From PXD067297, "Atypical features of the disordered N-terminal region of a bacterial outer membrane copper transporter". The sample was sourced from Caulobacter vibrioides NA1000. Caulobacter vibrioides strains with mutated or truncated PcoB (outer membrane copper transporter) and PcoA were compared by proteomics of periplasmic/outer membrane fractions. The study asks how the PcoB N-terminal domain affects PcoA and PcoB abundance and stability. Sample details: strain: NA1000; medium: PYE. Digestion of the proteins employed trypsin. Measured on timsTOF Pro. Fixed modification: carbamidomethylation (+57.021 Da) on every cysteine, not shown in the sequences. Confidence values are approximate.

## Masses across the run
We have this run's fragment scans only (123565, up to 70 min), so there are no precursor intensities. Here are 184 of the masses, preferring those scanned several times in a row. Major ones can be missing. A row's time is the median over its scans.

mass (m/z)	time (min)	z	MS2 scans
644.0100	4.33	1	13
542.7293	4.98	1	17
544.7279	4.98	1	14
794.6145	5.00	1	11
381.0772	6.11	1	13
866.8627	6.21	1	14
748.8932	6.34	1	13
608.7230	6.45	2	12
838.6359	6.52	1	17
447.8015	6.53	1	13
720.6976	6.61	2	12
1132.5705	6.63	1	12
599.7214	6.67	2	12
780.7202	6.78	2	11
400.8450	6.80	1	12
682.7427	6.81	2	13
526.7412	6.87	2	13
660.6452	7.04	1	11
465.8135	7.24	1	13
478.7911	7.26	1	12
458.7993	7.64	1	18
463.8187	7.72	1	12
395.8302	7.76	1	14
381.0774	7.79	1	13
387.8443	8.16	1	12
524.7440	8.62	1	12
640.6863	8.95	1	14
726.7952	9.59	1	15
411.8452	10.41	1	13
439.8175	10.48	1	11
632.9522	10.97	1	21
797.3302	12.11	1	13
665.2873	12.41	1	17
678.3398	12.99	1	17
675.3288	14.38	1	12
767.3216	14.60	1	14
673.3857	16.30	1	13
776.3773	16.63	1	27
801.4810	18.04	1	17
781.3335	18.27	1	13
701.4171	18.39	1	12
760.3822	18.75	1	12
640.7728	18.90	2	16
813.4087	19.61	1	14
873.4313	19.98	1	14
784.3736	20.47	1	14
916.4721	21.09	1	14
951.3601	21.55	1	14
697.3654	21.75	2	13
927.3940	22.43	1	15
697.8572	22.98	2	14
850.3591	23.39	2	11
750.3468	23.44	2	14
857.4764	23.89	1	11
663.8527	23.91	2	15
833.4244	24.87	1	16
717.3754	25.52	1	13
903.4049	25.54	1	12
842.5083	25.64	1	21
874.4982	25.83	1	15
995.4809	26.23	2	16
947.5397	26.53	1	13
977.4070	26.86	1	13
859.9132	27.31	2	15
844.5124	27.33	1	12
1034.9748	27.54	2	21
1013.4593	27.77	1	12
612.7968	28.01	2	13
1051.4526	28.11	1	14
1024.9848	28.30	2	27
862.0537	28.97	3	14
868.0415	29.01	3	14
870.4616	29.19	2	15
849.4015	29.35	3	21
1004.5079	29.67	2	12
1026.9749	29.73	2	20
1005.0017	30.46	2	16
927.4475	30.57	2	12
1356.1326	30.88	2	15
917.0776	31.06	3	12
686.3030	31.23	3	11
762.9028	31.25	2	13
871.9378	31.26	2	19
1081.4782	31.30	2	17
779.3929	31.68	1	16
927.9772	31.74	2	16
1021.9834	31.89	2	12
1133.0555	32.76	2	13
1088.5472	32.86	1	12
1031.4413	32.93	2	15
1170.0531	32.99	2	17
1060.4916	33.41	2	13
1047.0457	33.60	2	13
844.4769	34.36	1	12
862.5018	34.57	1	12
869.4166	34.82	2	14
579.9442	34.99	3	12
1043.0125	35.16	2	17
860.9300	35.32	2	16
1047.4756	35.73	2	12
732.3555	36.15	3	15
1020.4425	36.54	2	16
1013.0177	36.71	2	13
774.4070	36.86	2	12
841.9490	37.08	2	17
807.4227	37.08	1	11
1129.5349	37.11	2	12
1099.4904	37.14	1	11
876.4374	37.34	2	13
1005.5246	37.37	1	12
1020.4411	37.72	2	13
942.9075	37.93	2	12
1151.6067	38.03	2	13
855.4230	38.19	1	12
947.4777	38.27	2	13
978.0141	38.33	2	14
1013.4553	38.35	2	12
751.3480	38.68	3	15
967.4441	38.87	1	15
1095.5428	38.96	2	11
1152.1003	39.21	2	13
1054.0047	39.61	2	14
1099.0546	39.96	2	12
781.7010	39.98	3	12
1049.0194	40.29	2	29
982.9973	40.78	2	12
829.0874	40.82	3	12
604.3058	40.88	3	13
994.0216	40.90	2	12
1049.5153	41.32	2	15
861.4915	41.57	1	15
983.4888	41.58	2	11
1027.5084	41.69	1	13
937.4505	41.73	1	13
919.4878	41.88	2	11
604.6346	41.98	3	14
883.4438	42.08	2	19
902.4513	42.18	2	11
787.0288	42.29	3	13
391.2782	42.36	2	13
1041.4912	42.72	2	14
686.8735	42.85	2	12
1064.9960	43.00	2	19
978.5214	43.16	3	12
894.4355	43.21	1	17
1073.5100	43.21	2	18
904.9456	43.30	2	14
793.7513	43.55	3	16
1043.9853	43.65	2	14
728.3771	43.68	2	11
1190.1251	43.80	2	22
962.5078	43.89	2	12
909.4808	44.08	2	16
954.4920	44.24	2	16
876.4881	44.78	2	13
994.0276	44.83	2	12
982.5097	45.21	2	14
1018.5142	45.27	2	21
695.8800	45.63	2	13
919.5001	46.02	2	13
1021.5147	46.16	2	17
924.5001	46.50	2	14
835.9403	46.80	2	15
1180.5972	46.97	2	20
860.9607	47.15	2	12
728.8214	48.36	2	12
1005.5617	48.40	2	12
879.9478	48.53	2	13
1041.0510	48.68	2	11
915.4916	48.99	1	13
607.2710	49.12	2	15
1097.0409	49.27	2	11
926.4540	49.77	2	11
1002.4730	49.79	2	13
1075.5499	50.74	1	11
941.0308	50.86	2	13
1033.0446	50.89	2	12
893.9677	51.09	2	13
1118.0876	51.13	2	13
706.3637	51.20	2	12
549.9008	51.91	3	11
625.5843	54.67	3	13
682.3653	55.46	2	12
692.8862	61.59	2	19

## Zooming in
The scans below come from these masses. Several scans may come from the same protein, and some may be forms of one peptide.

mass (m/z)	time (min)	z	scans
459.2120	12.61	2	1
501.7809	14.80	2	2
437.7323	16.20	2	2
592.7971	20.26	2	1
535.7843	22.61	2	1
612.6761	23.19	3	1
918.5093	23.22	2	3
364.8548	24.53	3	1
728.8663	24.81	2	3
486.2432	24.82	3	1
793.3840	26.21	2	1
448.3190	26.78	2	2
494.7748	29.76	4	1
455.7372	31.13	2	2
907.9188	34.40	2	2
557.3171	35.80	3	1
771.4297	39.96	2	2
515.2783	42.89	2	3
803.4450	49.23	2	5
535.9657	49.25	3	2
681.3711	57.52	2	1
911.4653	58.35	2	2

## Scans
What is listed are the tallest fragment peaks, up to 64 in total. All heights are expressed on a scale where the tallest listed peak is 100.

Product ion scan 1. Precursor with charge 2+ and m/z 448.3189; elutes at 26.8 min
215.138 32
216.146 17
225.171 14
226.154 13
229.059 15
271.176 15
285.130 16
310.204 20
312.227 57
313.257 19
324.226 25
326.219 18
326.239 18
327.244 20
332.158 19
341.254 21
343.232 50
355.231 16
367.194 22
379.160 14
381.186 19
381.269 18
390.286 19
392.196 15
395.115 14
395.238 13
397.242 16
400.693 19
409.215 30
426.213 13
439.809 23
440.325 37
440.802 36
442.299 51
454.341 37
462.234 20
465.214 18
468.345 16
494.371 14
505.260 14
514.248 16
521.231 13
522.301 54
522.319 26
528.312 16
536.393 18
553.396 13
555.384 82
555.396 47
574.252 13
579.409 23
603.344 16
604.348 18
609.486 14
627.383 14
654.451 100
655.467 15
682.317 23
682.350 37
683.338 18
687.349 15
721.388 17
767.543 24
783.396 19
Plausible peptides: {"KIVLVKPV": 0.99}
Explained peaks: 215.138 y2, 312.227 internal VLV, 313.257 a3, 324.226 b3-17, 341.254 b3, 343.232 y3, 381.269 b7-17^2, 439.809 precursor-17^2, 442.299 y4, 454.341 b4, 555.384 y5, 654.451 y6, 767.543 y7

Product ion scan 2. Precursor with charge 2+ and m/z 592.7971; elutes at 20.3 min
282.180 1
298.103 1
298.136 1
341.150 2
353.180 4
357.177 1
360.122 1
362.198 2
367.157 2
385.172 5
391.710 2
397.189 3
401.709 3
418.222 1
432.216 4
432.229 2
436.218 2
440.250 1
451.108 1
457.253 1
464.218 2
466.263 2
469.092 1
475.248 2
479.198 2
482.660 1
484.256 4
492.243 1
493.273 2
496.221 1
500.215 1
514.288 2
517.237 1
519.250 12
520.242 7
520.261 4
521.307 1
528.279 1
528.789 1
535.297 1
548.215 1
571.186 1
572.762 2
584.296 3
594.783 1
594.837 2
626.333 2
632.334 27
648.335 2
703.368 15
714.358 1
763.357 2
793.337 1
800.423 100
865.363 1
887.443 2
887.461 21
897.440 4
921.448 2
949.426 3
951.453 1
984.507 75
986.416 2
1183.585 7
Plausible peptides: {"EAPSPALSAEGR": 0.99}
Explained peaks: 282.180 internal PAL, 298.136 b3, 353.180 internal APSP, 357.177 a4, 367.157 b4-18, 385.172 b4, 391.710 y8-18^2, 432.216 y4, 440.250 internal PALSA, 464.218 b5-18, 466.263 internal PSPAL, 519.250 y5, 528.279 y11^2, 584.296 precursor-17^2, 632.334 y6, 648.335 b7-18, 703.368 y7, 800.423 y8, 887.461 y9, 984.507 y10

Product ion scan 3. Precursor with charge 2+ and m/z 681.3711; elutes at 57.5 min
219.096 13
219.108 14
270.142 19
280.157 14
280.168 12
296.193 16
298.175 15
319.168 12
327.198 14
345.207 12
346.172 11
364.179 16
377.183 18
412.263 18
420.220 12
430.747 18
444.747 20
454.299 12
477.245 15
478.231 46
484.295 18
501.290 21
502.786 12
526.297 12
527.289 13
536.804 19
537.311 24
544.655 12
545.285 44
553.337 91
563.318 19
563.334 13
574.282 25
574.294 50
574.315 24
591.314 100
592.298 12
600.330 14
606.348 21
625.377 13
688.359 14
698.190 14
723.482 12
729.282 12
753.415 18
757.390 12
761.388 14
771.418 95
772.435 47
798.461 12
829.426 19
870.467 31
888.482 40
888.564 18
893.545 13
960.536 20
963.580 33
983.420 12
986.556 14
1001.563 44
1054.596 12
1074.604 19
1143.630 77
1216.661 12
Plausible peptides: {"SYLNIPSIIAAAE": 0.99}
Explained peaks: 219.096 y2, 298.175 internal IPS, 346.172 b3-18, 478.231 b4, 563.318 a5, 574.282 b5-17, 591.314 b5, 688.359 b6, 753.415 y8-18, 757.390 b7-18, 771.418 y8, 870.467 b8-18, 888.482 b8, 1001.563 b9, 1054.596 b10-18, 1143.630 b11

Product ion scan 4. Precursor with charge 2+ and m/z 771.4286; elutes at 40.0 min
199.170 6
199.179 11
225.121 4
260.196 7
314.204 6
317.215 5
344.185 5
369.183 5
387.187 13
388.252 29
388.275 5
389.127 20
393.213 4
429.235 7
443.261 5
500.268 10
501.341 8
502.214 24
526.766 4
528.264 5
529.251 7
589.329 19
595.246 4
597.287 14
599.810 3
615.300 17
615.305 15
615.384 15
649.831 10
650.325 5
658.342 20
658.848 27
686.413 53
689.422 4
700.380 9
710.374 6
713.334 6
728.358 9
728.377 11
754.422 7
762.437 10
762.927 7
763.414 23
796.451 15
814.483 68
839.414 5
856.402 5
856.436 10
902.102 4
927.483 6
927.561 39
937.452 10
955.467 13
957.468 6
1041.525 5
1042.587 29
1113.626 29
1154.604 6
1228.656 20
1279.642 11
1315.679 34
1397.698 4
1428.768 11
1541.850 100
Plausible peptides: {"LLSDADIQANIAGIK": 0.99}
Explained peaks: 199.179 a2, 260.196 y2, 314.204 b3, 317.215 y3, 387.187 internal LSDA, 388.252 y4, 389.127 internal SDAD, 429.235 b4, 500.268 b5, 501.341 y5, 597.287 b6-18, 615.300 b6, 615.384 y6, 649.831 y13-17^2, 658.342 y13^2, 658.848 y13^2 iso1, 686.413 y7, 710.374 b7-18, 728.377 b7, 762.437 precursor-18^2, 762.927 precursor-17^2, 814.483 y8, 839.414 b8-17, 856.436 b8, 927.483 b9, 927.561 y9, 1041.525 b10, 1042.587 y10, 1113.626 y11, 1154.604 b11, 1228.656 y12, 1315.679 y13, 1428.768 y14, 1541.850 precursor

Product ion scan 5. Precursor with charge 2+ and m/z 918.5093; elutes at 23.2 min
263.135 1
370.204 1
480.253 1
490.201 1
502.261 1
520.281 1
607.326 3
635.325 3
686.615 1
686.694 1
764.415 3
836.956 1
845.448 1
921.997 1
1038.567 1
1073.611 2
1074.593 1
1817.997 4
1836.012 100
Plausible peptides: {"LQQAGHKPIVLMGGGTTK": 0.90}
Explained peaks: 370.204 b3, 480.253 b5-18, 502.261 y6-18, 520.281 y6, 607.326 a6, 635.325 b6, 836.956 b17-17^2, 845.448 b17^2, 1073.611 y11, 1836.012 precursor

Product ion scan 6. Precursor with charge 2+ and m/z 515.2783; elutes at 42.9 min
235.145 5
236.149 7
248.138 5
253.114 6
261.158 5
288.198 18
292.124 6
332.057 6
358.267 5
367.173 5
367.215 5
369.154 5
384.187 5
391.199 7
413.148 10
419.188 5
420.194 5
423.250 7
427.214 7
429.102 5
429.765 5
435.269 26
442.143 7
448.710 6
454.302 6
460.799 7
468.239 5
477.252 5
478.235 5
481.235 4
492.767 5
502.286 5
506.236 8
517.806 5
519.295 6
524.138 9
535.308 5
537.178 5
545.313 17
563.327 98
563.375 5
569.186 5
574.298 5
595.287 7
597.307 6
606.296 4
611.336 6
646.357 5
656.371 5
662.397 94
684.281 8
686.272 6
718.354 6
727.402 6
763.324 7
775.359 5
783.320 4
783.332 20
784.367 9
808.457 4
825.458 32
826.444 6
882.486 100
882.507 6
Plausible peptides: {"FGYVQFLR": 0.99}
Explained peaks: 261.158 internal FL, 288.198 y2, 391.199 internal YVQ, 435.269 y3, 545.313 y4-18, 563.327 y4, 595.287 b5, 662.397 y5, 825.458 y6, 882.486 y7

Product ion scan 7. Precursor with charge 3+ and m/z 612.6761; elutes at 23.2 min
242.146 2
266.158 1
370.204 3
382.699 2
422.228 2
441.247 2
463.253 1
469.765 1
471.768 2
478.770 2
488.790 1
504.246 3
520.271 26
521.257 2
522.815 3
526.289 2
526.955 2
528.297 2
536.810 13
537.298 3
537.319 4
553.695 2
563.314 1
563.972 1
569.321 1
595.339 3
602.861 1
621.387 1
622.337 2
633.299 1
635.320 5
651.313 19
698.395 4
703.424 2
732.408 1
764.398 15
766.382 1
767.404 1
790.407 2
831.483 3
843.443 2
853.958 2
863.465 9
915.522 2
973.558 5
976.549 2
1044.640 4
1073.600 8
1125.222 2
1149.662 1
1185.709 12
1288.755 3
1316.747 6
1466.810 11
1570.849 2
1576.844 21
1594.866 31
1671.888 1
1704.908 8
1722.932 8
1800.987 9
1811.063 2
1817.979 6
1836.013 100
The same neutral mass as scan 5, at another charge and at about the same time. Shared peaks include scan 5's b3, b6, y6 and y11.
Plausible peptides: {"LQQAGHKPIVLMGGGTTK": 0.99}
Explained peaks: 242.146 b2, 266.158 internal HK, 370.204 b3, 382.699 y8^2, 422.228 b8-17^2, 441.247 b4, 463.253 y5, 478.770 b9-17^2, 520.271 y6, 528.297 b10-17^2, 536.810 b10^2, 537.298 y11^2, 633.299 y7-18, 635.320 b6, 651.313 y7, 698.395 y14^2, 764.398 y8, 843.443 b8-17, 863.465 y9, 973.558 b9, 976.549 y10, 1073.600 y11, 1185.709 b11, 1288.755 a12, 1316.747 b12, 1466.810 y15, 1570.849 b16-18, 1576.844 y16-18, 1594.866 y16, 1671.888 b17-18, 1704.908 y17-18, 1722.932 y17, 1836.013 precursor

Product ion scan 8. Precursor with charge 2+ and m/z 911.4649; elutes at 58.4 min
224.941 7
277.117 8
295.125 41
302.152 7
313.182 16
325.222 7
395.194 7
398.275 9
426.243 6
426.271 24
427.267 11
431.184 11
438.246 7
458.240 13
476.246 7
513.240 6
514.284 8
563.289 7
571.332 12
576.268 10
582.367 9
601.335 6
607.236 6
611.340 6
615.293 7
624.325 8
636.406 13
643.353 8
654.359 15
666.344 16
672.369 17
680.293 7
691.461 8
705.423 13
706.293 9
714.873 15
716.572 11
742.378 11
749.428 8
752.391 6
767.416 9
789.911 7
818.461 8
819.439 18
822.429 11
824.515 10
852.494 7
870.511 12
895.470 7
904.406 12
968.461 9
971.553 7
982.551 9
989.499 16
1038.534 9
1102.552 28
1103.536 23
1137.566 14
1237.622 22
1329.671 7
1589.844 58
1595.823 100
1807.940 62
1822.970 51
Plausible peptides: {"IAAGLPLSFTQDDVVFE": 0.90}
Explained peaks: 277.117 y2-18, 295.125 y2, 313.182 b4, 398.275 a5, 426.271 b5, 636.406 b7, 705.423 b8-18, 852.494 b9-18, 870.511 b9, 971.553 b10, 1329.671 b13

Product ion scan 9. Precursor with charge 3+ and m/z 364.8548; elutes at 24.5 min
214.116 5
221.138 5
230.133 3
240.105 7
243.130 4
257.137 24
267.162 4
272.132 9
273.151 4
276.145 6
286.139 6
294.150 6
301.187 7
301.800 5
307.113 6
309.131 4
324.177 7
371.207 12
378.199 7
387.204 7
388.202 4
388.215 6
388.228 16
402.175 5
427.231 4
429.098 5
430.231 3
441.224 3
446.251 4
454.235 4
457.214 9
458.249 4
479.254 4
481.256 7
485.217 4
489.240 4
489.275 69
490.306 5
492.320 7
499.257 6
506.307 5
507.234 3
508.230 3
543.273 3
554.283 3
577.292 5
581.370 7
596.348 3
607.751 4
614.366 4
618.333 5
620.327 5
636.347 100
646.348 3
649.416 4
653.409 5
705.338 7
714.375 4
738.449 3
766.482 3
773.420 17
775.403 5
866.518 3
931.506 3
Plausible peptides: {"YGVHFTVNR": 0.95}
Explained peaks: 214.116 internal VN, 272.132 y2-17, 371.207 y3-17, 378.199 y6-18^2, 387.204 y6^2, 388.228 y3, 441.224 internal GVHF, 457.214 b4, 489.275 y4, 618.333 y5-18, 636.347 y5, 705.338 b6, 773.420 y6

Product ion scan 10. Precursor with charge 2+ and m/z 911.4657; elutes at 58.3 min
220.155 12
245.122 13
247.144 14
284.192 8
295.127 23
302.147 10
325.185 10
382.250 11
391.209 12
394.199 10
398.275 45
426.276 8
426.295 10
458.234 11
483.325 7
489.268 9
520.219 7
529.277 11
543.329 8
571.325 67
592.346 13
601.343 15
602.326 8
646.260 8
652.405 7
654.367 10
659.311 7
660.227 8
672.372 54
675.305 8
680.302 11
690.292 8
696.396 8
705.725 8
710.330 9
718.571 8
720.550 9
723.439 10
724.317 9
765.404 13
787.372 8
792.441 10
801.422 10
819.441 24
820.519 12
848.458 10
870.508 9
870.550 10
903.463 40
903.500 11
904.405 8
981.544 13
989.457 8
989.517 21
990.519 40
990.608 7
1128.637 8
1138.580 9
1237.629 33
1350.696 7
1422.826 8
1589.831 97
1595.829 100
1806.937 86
The same precursor as scan 8 and at about the same time. The peaks in common include that scan's b5, b9 and y2.
Plausible peptides: {"IAAGLPLSFTQDDVVFE": 0.80}
Explained peaks: 295.127 y2, 394.199 y3, 398.275 a5, 426.276 b5, 723.439 b8, 870.508 b9

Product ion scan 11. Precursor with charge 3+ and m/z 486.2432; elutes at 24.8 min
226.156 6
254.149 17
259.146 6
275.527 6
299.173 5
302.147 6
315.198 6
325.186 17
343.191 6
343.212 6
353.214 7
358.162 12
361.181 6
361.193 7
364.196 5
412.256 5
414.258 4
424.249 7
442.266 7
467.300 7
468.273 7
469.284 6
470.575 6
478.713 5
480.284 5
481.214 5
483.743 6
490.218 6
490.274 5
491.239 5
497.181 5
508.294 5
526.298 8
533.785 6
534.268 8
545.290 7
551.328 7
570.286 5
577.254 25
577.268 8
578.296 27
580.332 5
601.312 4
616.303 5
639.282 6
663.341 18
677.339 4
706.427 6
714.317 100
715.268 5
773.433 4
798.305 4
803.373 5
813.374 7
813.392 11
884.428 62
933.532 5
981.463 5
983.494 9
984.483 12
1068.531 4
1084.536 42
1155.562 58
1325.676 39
Plausible peptides: {"MGIATVAVHSEADR": 0.99}
Explained peaks: 361.181 y3, 483.743 y9-17^2, 490.218 y4, 534.268 y10-17^2, 577.254 y5, 578.296 y11^2, 663.341 y13^2, 714.317 y6, 813.392 y7, 884.428 y8, 983.494 y9, 1084.536 y10, 1155.562 y11, 1325.676 y13

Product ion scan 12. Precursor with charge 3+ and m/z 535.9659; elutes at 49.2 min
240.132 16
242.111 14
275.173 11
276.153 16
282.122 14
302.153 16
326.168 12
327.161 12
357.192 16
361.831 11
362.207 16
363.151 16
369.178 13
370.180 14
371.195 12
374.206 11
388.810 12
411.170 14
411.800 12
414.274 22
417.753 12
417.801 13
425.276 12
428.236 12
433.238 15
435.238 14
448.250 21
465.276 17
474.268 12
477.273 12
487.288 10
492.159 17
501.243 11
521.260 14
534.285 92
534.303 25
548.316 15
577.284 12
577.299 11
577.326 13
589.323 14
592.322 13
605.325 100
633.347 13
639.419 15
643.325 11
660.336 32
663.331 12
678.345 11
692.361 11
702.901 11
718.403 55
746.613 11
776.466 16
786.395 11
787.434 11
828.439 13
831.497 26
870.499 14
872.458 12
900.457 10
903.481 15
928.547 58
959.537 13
Plausible peptides: {"SAFGLTTPLLATASGAK": 0.99}
Explained peaks: 275.173 y3, 362.207 y4, 425.276 internal TPLL, 433.238 y5, 534.285 y6, 577.299 b6, 605.325 y7, 660.336 b7-18, 678.345 b7, 718.403 y8, 831.497 y9, 928.547 y10

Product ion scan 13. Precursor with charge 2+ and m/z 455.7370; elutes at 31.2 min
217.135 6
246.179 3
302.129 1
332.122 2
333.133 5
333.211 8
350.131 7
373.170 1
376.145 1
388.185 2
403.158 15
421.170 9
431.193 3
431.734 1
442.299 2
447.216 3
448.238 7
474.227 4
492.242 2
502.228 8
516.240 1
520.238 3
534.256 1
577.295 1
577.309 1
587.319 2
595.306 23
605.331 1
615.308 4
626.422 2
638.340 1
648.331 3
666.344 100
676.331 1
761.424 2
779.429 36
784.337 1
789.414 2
Plausible peptides: {"MLAFDSVK": 0.99}
Explained peaks: 217.135 a2, 246.179 y2, 332.122 internal FDS-18, 333.211 y3, 350.131 internal FDS, 421.170 internal AFDS, 448.238 y4, 577.295 y5-18, 595.306 y5, 648.331 y6-18, 666.344 y6, 761.424 y7-18, 779.429 y7

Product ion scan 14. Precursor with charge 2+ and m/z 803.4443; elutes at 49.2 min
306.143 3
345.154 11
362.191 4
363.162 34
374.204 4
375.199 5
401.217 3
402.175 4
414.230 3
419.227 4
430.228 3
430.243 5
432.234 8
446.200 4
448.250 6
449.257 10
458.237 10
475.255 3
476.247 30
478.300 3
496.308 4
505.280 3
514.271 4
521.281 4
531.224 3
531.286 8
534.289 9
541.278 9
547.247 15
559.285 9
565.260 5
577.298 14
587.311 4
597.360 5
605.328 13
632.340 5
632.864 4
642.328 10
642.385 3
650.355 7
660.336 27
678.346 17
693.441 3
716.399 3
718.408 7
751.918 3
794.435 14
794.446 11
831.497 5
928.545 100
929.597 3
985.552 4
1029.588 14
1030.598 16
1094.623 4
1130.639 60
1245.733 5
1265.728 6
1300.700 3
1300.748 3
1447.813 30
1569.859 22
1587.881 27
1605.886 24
Same neutral mass as scan 12, at another charge and at about the same time. Shared peaks include that scan's b6, b7, y6, y7, y8, y9 and y10.
Plausible peptides: {"SAFGLTTPLLATASGAK": 0.99}
Explained peaks: 306.143 b3, 345.154 b4-18, 363.162 b4, 419.227 internal FGLT, 458.237 b5-18, 476.247 b5, 534.289 y6, 559.285 b6-18, 577.298 b6, 587.311 y7-18, 605.328 y7, 660.336 b7-18, 678.346 b7, 718.408 y8, 794.446 precursor-18^2, 831.497 y9, 928.545 y10, 1029.588 y11, 1030.598 y11 iso1, 1130.639 y12, 1300.748 y14, 1447.813 y15, 1605.886 precursor

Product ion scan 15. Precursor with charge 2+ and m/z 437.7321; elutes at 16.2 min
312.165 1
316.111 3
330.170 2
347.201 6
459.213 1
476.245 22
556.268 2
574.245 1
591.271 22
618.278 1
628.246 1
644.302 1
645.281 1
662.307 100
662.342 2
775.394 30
Plausible peptides: {"VLADEATR": 0.99}
Explained peaks: 316.111 internal ADE, 347.201 y3, 459.213 y4-17, 476.245 y4, 574.245 y5-17, 591.271 y5, 644.302 y6-18, 645.281 y6-17, 662.307 y6, 775.394 y7

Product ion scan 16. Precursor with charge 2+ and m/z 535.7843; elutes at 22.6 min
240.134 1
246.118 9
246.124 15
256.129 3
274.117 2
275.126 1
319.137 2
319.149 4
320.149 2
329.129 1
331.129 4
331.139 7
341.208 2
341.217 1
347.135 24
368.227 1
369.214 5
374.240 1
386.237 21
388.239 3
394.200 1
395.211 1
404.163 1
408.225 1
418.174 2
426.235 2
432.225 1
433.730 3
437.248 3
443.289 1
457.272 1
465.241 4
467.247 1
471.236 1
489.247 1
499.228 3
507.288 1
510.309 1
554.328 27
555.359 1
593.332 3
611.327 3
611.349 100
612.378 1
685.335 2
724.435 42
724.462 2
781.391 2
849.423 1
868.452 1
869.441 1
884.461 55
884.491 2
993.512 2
Plausible peptides: {"SVCIGPAPAAK": 0.99}
Explained peaks: 240.134 internal APA, 329.129 b3-18, 347.135 b3, 368.227 y4-18, 369.214 y4-17, 386.237 y4, 408.225 internal PAPAA, 457.272 y5, 499.228 b5-18, 554.328 y6, 611.349 y7, 685.335 b7, 724.435 y8, 884.461 y9

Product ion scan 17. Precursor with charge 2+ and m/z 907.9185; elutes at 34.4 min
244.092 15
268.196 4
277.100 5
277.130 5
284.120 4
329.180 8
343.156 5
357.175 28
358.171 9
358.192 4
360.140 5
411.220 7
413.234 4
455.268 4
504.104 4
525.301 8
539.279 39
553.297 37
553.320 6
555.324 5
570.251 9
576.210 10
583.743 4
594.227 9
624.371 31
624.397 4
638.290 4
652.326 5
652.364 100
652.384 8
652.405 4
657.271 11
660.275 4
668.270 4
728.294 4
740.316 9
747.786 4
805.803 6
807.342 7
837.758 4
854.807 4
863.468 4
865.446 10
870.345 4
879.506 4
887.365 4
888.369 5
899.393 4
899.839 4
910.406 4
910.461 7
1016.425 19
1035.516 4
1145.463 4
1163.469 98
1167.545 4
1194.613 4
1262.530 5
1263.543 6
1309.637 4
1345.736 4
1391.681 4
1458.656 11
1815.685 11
Plausible peptides: {"DAGIPVVPGSDGGVSTEEE": 0.90}
Explained peaks: 244.092 b3, 277.100 y2, 329.180 a4, 357.175 b4, 360.140 internal TEE, 525.301 a6, 553.297 b6, 576.210 y5-18, 594.227 y5, 624.371 a7, 652.364 b7, 807.342 y8, 899.393 precursor-17^2, 1145.463 y12-18, 1163.469 y12, 1262.530 y13, 1263.543 y13 iso1, 1391.681 b16-18, 1458.656 y15

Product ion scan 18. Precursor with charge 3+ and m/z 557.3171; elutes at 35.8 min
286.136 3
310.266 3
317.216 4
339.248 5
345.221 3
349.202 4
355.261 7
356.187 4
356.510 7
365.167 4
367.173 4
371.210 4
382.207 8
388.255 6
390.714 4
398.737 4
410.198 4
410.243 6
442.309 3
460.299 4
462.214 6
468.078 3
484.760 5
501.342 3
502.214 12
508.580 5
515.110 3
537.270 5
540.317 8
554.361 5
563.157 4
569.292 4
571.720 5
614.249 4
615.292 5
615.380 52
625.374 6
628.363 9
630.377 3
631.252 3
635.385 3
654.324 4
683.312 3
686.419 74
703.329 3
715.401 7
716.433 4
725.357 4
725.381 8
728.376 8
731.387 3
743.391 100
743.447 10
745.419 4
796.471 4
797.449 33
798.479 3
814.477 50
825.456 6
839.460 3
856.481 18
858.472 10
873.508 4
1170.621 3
Relative to scan 4, the neutral mass is about 128.09 Da heavier. Recurring here: that scan's y3, y4, y5, y6, y7 and y8. Moved by the same mass: scan 4's b5 to 628.363 (b6 here), b6 to 743.391 (b7 here), b7 to 856.481 (b8 here).
Plausible peptides: {"KLLSDADIQANIAGIK": 0.99}
Explained peaks: 317.216 y3, 388.255 y4, 442.309 b4, 501.342 y5, 615.380 y6, 628.363 b6, 686.419 y7, 715.401 a7, 725.381 b7-18, 743.391 b7, 797.449 y8-17, 814.477 y8, 839.460 b8-17, 856.481 b8

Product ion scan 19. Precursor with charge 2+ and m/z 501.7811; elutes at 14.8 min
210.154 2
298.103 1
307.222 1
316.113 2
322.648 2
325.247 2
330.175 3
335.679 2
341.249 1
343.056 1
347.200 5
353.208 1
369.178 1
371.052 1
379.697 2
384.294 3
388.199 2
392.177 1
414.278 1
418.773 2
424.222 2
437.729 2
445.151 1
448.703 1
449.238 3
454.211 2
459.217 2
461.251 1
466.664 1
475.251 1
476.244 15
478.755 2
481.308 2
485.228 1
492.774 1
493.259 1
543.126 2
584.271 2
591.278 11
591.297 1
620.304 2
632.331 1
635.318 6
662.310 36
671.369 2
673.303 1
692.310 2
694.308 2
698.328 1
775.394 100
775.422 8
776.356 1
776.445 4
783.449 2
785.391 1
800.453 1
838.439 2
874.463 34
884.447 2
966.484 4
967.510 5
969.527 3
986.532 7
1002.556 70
Against scan 15, this peptide measures about 128.10 Da heavier. Recurring here: that scan's y3, y4, y5, y6 and y7.
Plausible peptides: {"KVLADEATR": 0.99}
Explained peaks: 298.103 internal ADE-18, 316.113 internal ADE, 322.648 y6-18^2, 330.175 y3-17, 341.249 b3, 347.200 y3, 388.199 y7^2, 437.729 y8^2, 459.217 y4-17, 476.244 y4, 492.774 precursor-18^2, 591.278 y5, 662.310 y6, 775.394 y7, 874.463 y8, 1002.556 precursor

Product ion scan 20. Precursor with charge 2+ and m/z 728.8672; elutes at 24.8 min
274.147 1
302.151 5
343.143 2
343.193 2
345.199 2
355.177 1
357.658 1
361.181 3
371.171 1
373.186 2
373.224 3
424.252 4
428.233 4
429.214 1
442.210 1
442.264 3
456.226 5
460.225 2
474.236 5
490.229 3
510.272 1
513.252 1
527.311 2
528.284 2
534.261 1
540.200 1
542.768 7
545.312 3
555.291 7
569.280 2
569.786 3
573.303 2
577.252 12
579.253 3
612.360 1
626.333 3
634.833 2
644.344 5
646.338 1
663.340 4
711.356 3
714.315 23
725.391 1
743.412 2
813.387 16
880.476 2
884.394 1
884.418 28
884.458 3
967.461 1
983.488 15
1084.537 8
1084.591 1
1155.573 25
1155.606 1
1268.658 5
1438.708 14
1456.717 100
The same neutral mass as scan 11, in a different charge state and at about the same time. Recurring here: that scan's y5, y6, y7, y8, y9, y10, y11 and y13^2.
Plausible peptides: {"MGIATVAVHSEADR": 0.99}
Explained peaks: 302.151 b3, 355.177 b4-18, 361.181 y3, 373.186 b4, 456.226 b5-18, 474.236 b5, 490.229 y4, 534.261 y10-17^2, 542.768 y10^2, 545.312 a6, 555.291 b6-18, 569.280 y11-18^2, 569.786 y11-17^2, 573.303 b6, 577.252 y5, 626.333 b7-18, 634.833 y12^2, 644.344 b7, 663.340 y13^2, 714.315 y6, 725.391 b8-18, 743.412 b8, 813.387 y7, 880.476 b9, 884.418 y8, 983.488 y9, 1084.537 y10, 1155.573 y11, 1268.658 y12, 1456.717 precursor

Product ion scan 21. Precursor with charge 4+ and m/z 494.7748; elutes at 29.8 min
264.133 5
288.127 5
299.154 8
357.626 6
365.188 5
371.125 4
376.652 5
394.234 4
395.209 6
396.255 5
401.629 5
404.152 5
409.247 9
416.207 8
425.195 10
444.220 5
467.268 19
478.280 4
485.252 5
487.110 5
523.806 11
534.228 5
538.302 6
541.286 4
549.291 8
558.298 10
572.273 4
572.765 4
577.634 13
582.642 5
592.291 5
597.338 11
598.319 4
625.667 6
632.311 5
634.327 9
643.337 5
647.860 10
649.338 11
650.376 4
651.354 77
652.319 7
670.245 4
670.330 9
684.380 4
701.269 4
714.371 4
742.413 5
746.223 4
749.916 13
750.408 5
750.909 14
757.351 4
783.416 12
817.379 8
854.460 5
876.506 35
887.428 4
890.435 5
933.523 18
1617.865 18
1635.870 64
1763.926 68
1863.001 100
Plausible peptides: {"IVGAHGFTFIGPKPEHIR": 0.99}
Explained peaks: 467.268 y8^2, 478.280 b5, 523.806 y9^2, 597.338 y10^2, 634.327 y5-17, 647.860 y11^2, 651.354 y5, 749.916 y13^2, 783.416 b8, 876.506 y7, 933.523 y8, 1617.865 y14-18, 1635.870 y14, 1763.926 y16, 1863.001 y17

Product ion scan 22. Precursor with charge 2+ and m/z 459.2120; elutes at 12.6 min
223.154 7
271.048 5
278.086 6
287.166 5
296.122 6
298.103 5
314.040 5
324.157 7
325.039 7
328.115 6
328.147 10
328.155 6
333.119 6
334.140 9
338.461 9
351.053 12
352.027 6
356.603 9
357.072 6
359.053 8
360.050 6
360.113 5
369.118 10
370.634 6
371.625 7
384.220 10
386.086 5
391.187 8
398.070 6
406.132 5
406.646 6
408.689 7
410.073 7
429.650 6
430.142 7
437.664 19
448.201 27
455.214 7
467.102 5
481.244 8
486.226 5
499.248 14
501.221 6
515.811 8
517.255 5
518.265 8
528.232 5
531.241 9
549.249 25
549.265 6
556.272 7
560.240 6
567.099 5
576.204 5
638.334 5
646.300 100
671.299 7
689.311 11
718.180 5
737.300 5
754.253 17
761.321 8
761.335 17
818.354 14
Plausible peptides: {"VGDPTGKDE": 0.99}
Explained peaks: 391.187 y3, 448.201 y4, 499.248 internal PTGKD, 531.241 y5-18, 549.249 y5, 646.300 y6, 761.335 y7, 818.354 y8

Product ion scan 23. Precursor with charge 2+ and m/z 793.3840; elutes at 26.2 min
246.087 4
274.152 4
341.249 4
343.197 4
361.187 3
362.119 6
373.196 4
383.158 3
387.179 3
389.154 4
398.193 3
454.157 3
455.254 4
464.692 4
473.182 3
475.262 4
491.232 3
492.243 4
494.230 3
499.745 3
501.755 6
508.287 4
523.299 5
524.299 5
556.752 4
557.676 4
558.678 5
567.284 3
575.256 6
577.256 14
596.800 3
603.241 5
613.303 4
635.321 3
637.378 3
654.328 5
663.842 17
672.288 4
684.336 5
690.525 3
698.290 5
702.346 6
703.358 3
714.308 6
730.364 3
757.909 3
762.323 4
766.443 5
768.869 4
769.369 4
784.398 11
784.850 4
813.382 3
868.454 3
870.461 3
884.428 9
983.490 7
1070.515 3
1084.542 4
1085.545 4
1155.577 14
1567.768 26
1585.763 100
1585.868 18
Against scan 20, this peptide measures about 129.03 Da heavier. The peaks in common include that scan's y3, y5, y6, y7, y8, y9, y10 and y11. Moved by the same mass: scan 20's b6 to 702.346 (b7 here).
Plausible peptides: {"EMGIATVAVHSEADR": 0.99}
Explained peaks: 361.187 y3, 398.193 y7-18^2, 492.243 y9^2, 577.256 y5, 613.303 b12^2, 654.328 y13-18^2, 684.336 b7-18, 702.346 b7, 714.308 y6, 813.382 y7, 884.428 y8, 983.490 y9, 1084.542 y10, 1085.545 y10 iso1, 1155.577 y11, 1585.763 precursor

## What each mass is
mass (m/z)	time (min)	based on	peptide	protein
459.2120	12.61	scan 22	VGDPTGKDE	tyrS
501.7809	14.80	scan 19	KVLADEATR	tyrS
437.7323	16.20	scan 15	VLADEATR	tyrS
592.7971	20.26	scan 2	EAPSPALSAEGR	Biotin carboxylase (A0A0H3CAS3)
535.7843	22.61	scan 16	SVCIGPAPAAK	Biotin carboxylase (A0A0H3CAS3)
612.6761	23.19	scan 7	LQQAGHKPIVLMGGGTTK	tyrS
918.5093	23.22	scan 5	LQQAGHKPIVLMGGGTTK	tyrS
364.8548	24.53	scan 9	YGVHFTVNR	tyrS
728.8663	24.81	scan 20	MGIATVAVHSEADR	Biotin carboxylase (A0A0H3CAS3)
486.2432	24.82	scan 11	MGIATVAVHSEADR	Biotin carboxylase (A0A0H3CAS3)
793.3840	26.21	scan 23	EMGIATVAVHSEADR	Biotin carboxylase (A0A0H3CAS3)
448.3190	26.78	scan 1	KIVLVKPV	tyrS
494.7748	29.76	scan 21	IVGAHGFTFIGPKPEHIR	Biotin carboxylase (A0A0H3CAS3)
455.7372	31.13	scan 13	MLAFDSVK	tyrS
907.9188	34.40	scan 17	DAGIPVVPGSDGGVSTEEE	Biotin carboxylase (A0A0H3CAS3)
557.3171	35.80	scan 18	KLLSDADIQANIAGIK	tyrS
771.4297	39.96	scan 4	LLSDADIQANIAGIK	tyrS
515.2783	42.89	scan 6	FGYVQFLR	tyrS
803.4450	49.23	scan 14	SAFGLTTPLLATASGAK	tyrS
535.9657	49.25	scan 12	SAFGLTTPLLATASGAK	tyrS
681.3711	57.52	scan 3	SYLNIPSIIAAAE	Biotin carboxylase (A0A0H3CAS3)
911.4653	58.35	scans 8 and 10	IAAGLPLSFTQDDVVFE	Biotin carboxylase (A0A0H3CAS3)

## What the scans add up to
- Scans 1, 4, 5, 6, 7, 9, 12, 13, 14, 15, 18, 19 and 22: 11 peptides of Tyrosine--tRNA ligase (tyrS, B8GWL9). These scans cover residues 66-92, 95-110, 138-145, 147-163, 223-239, 303-311 and 412-419 of its 419 residues.
- Scans 2, 3, 8, 11, 16, 17, 20, 21 and 23: 8 peptides of Biotin carboxylase (CCNA_01961, A0A0H3CAS3). These scans cover residues 23-37, 48-71, 94-111, 125-143, 241-252 and 314-330 of its 448 residues. Scan 10 may belong here too.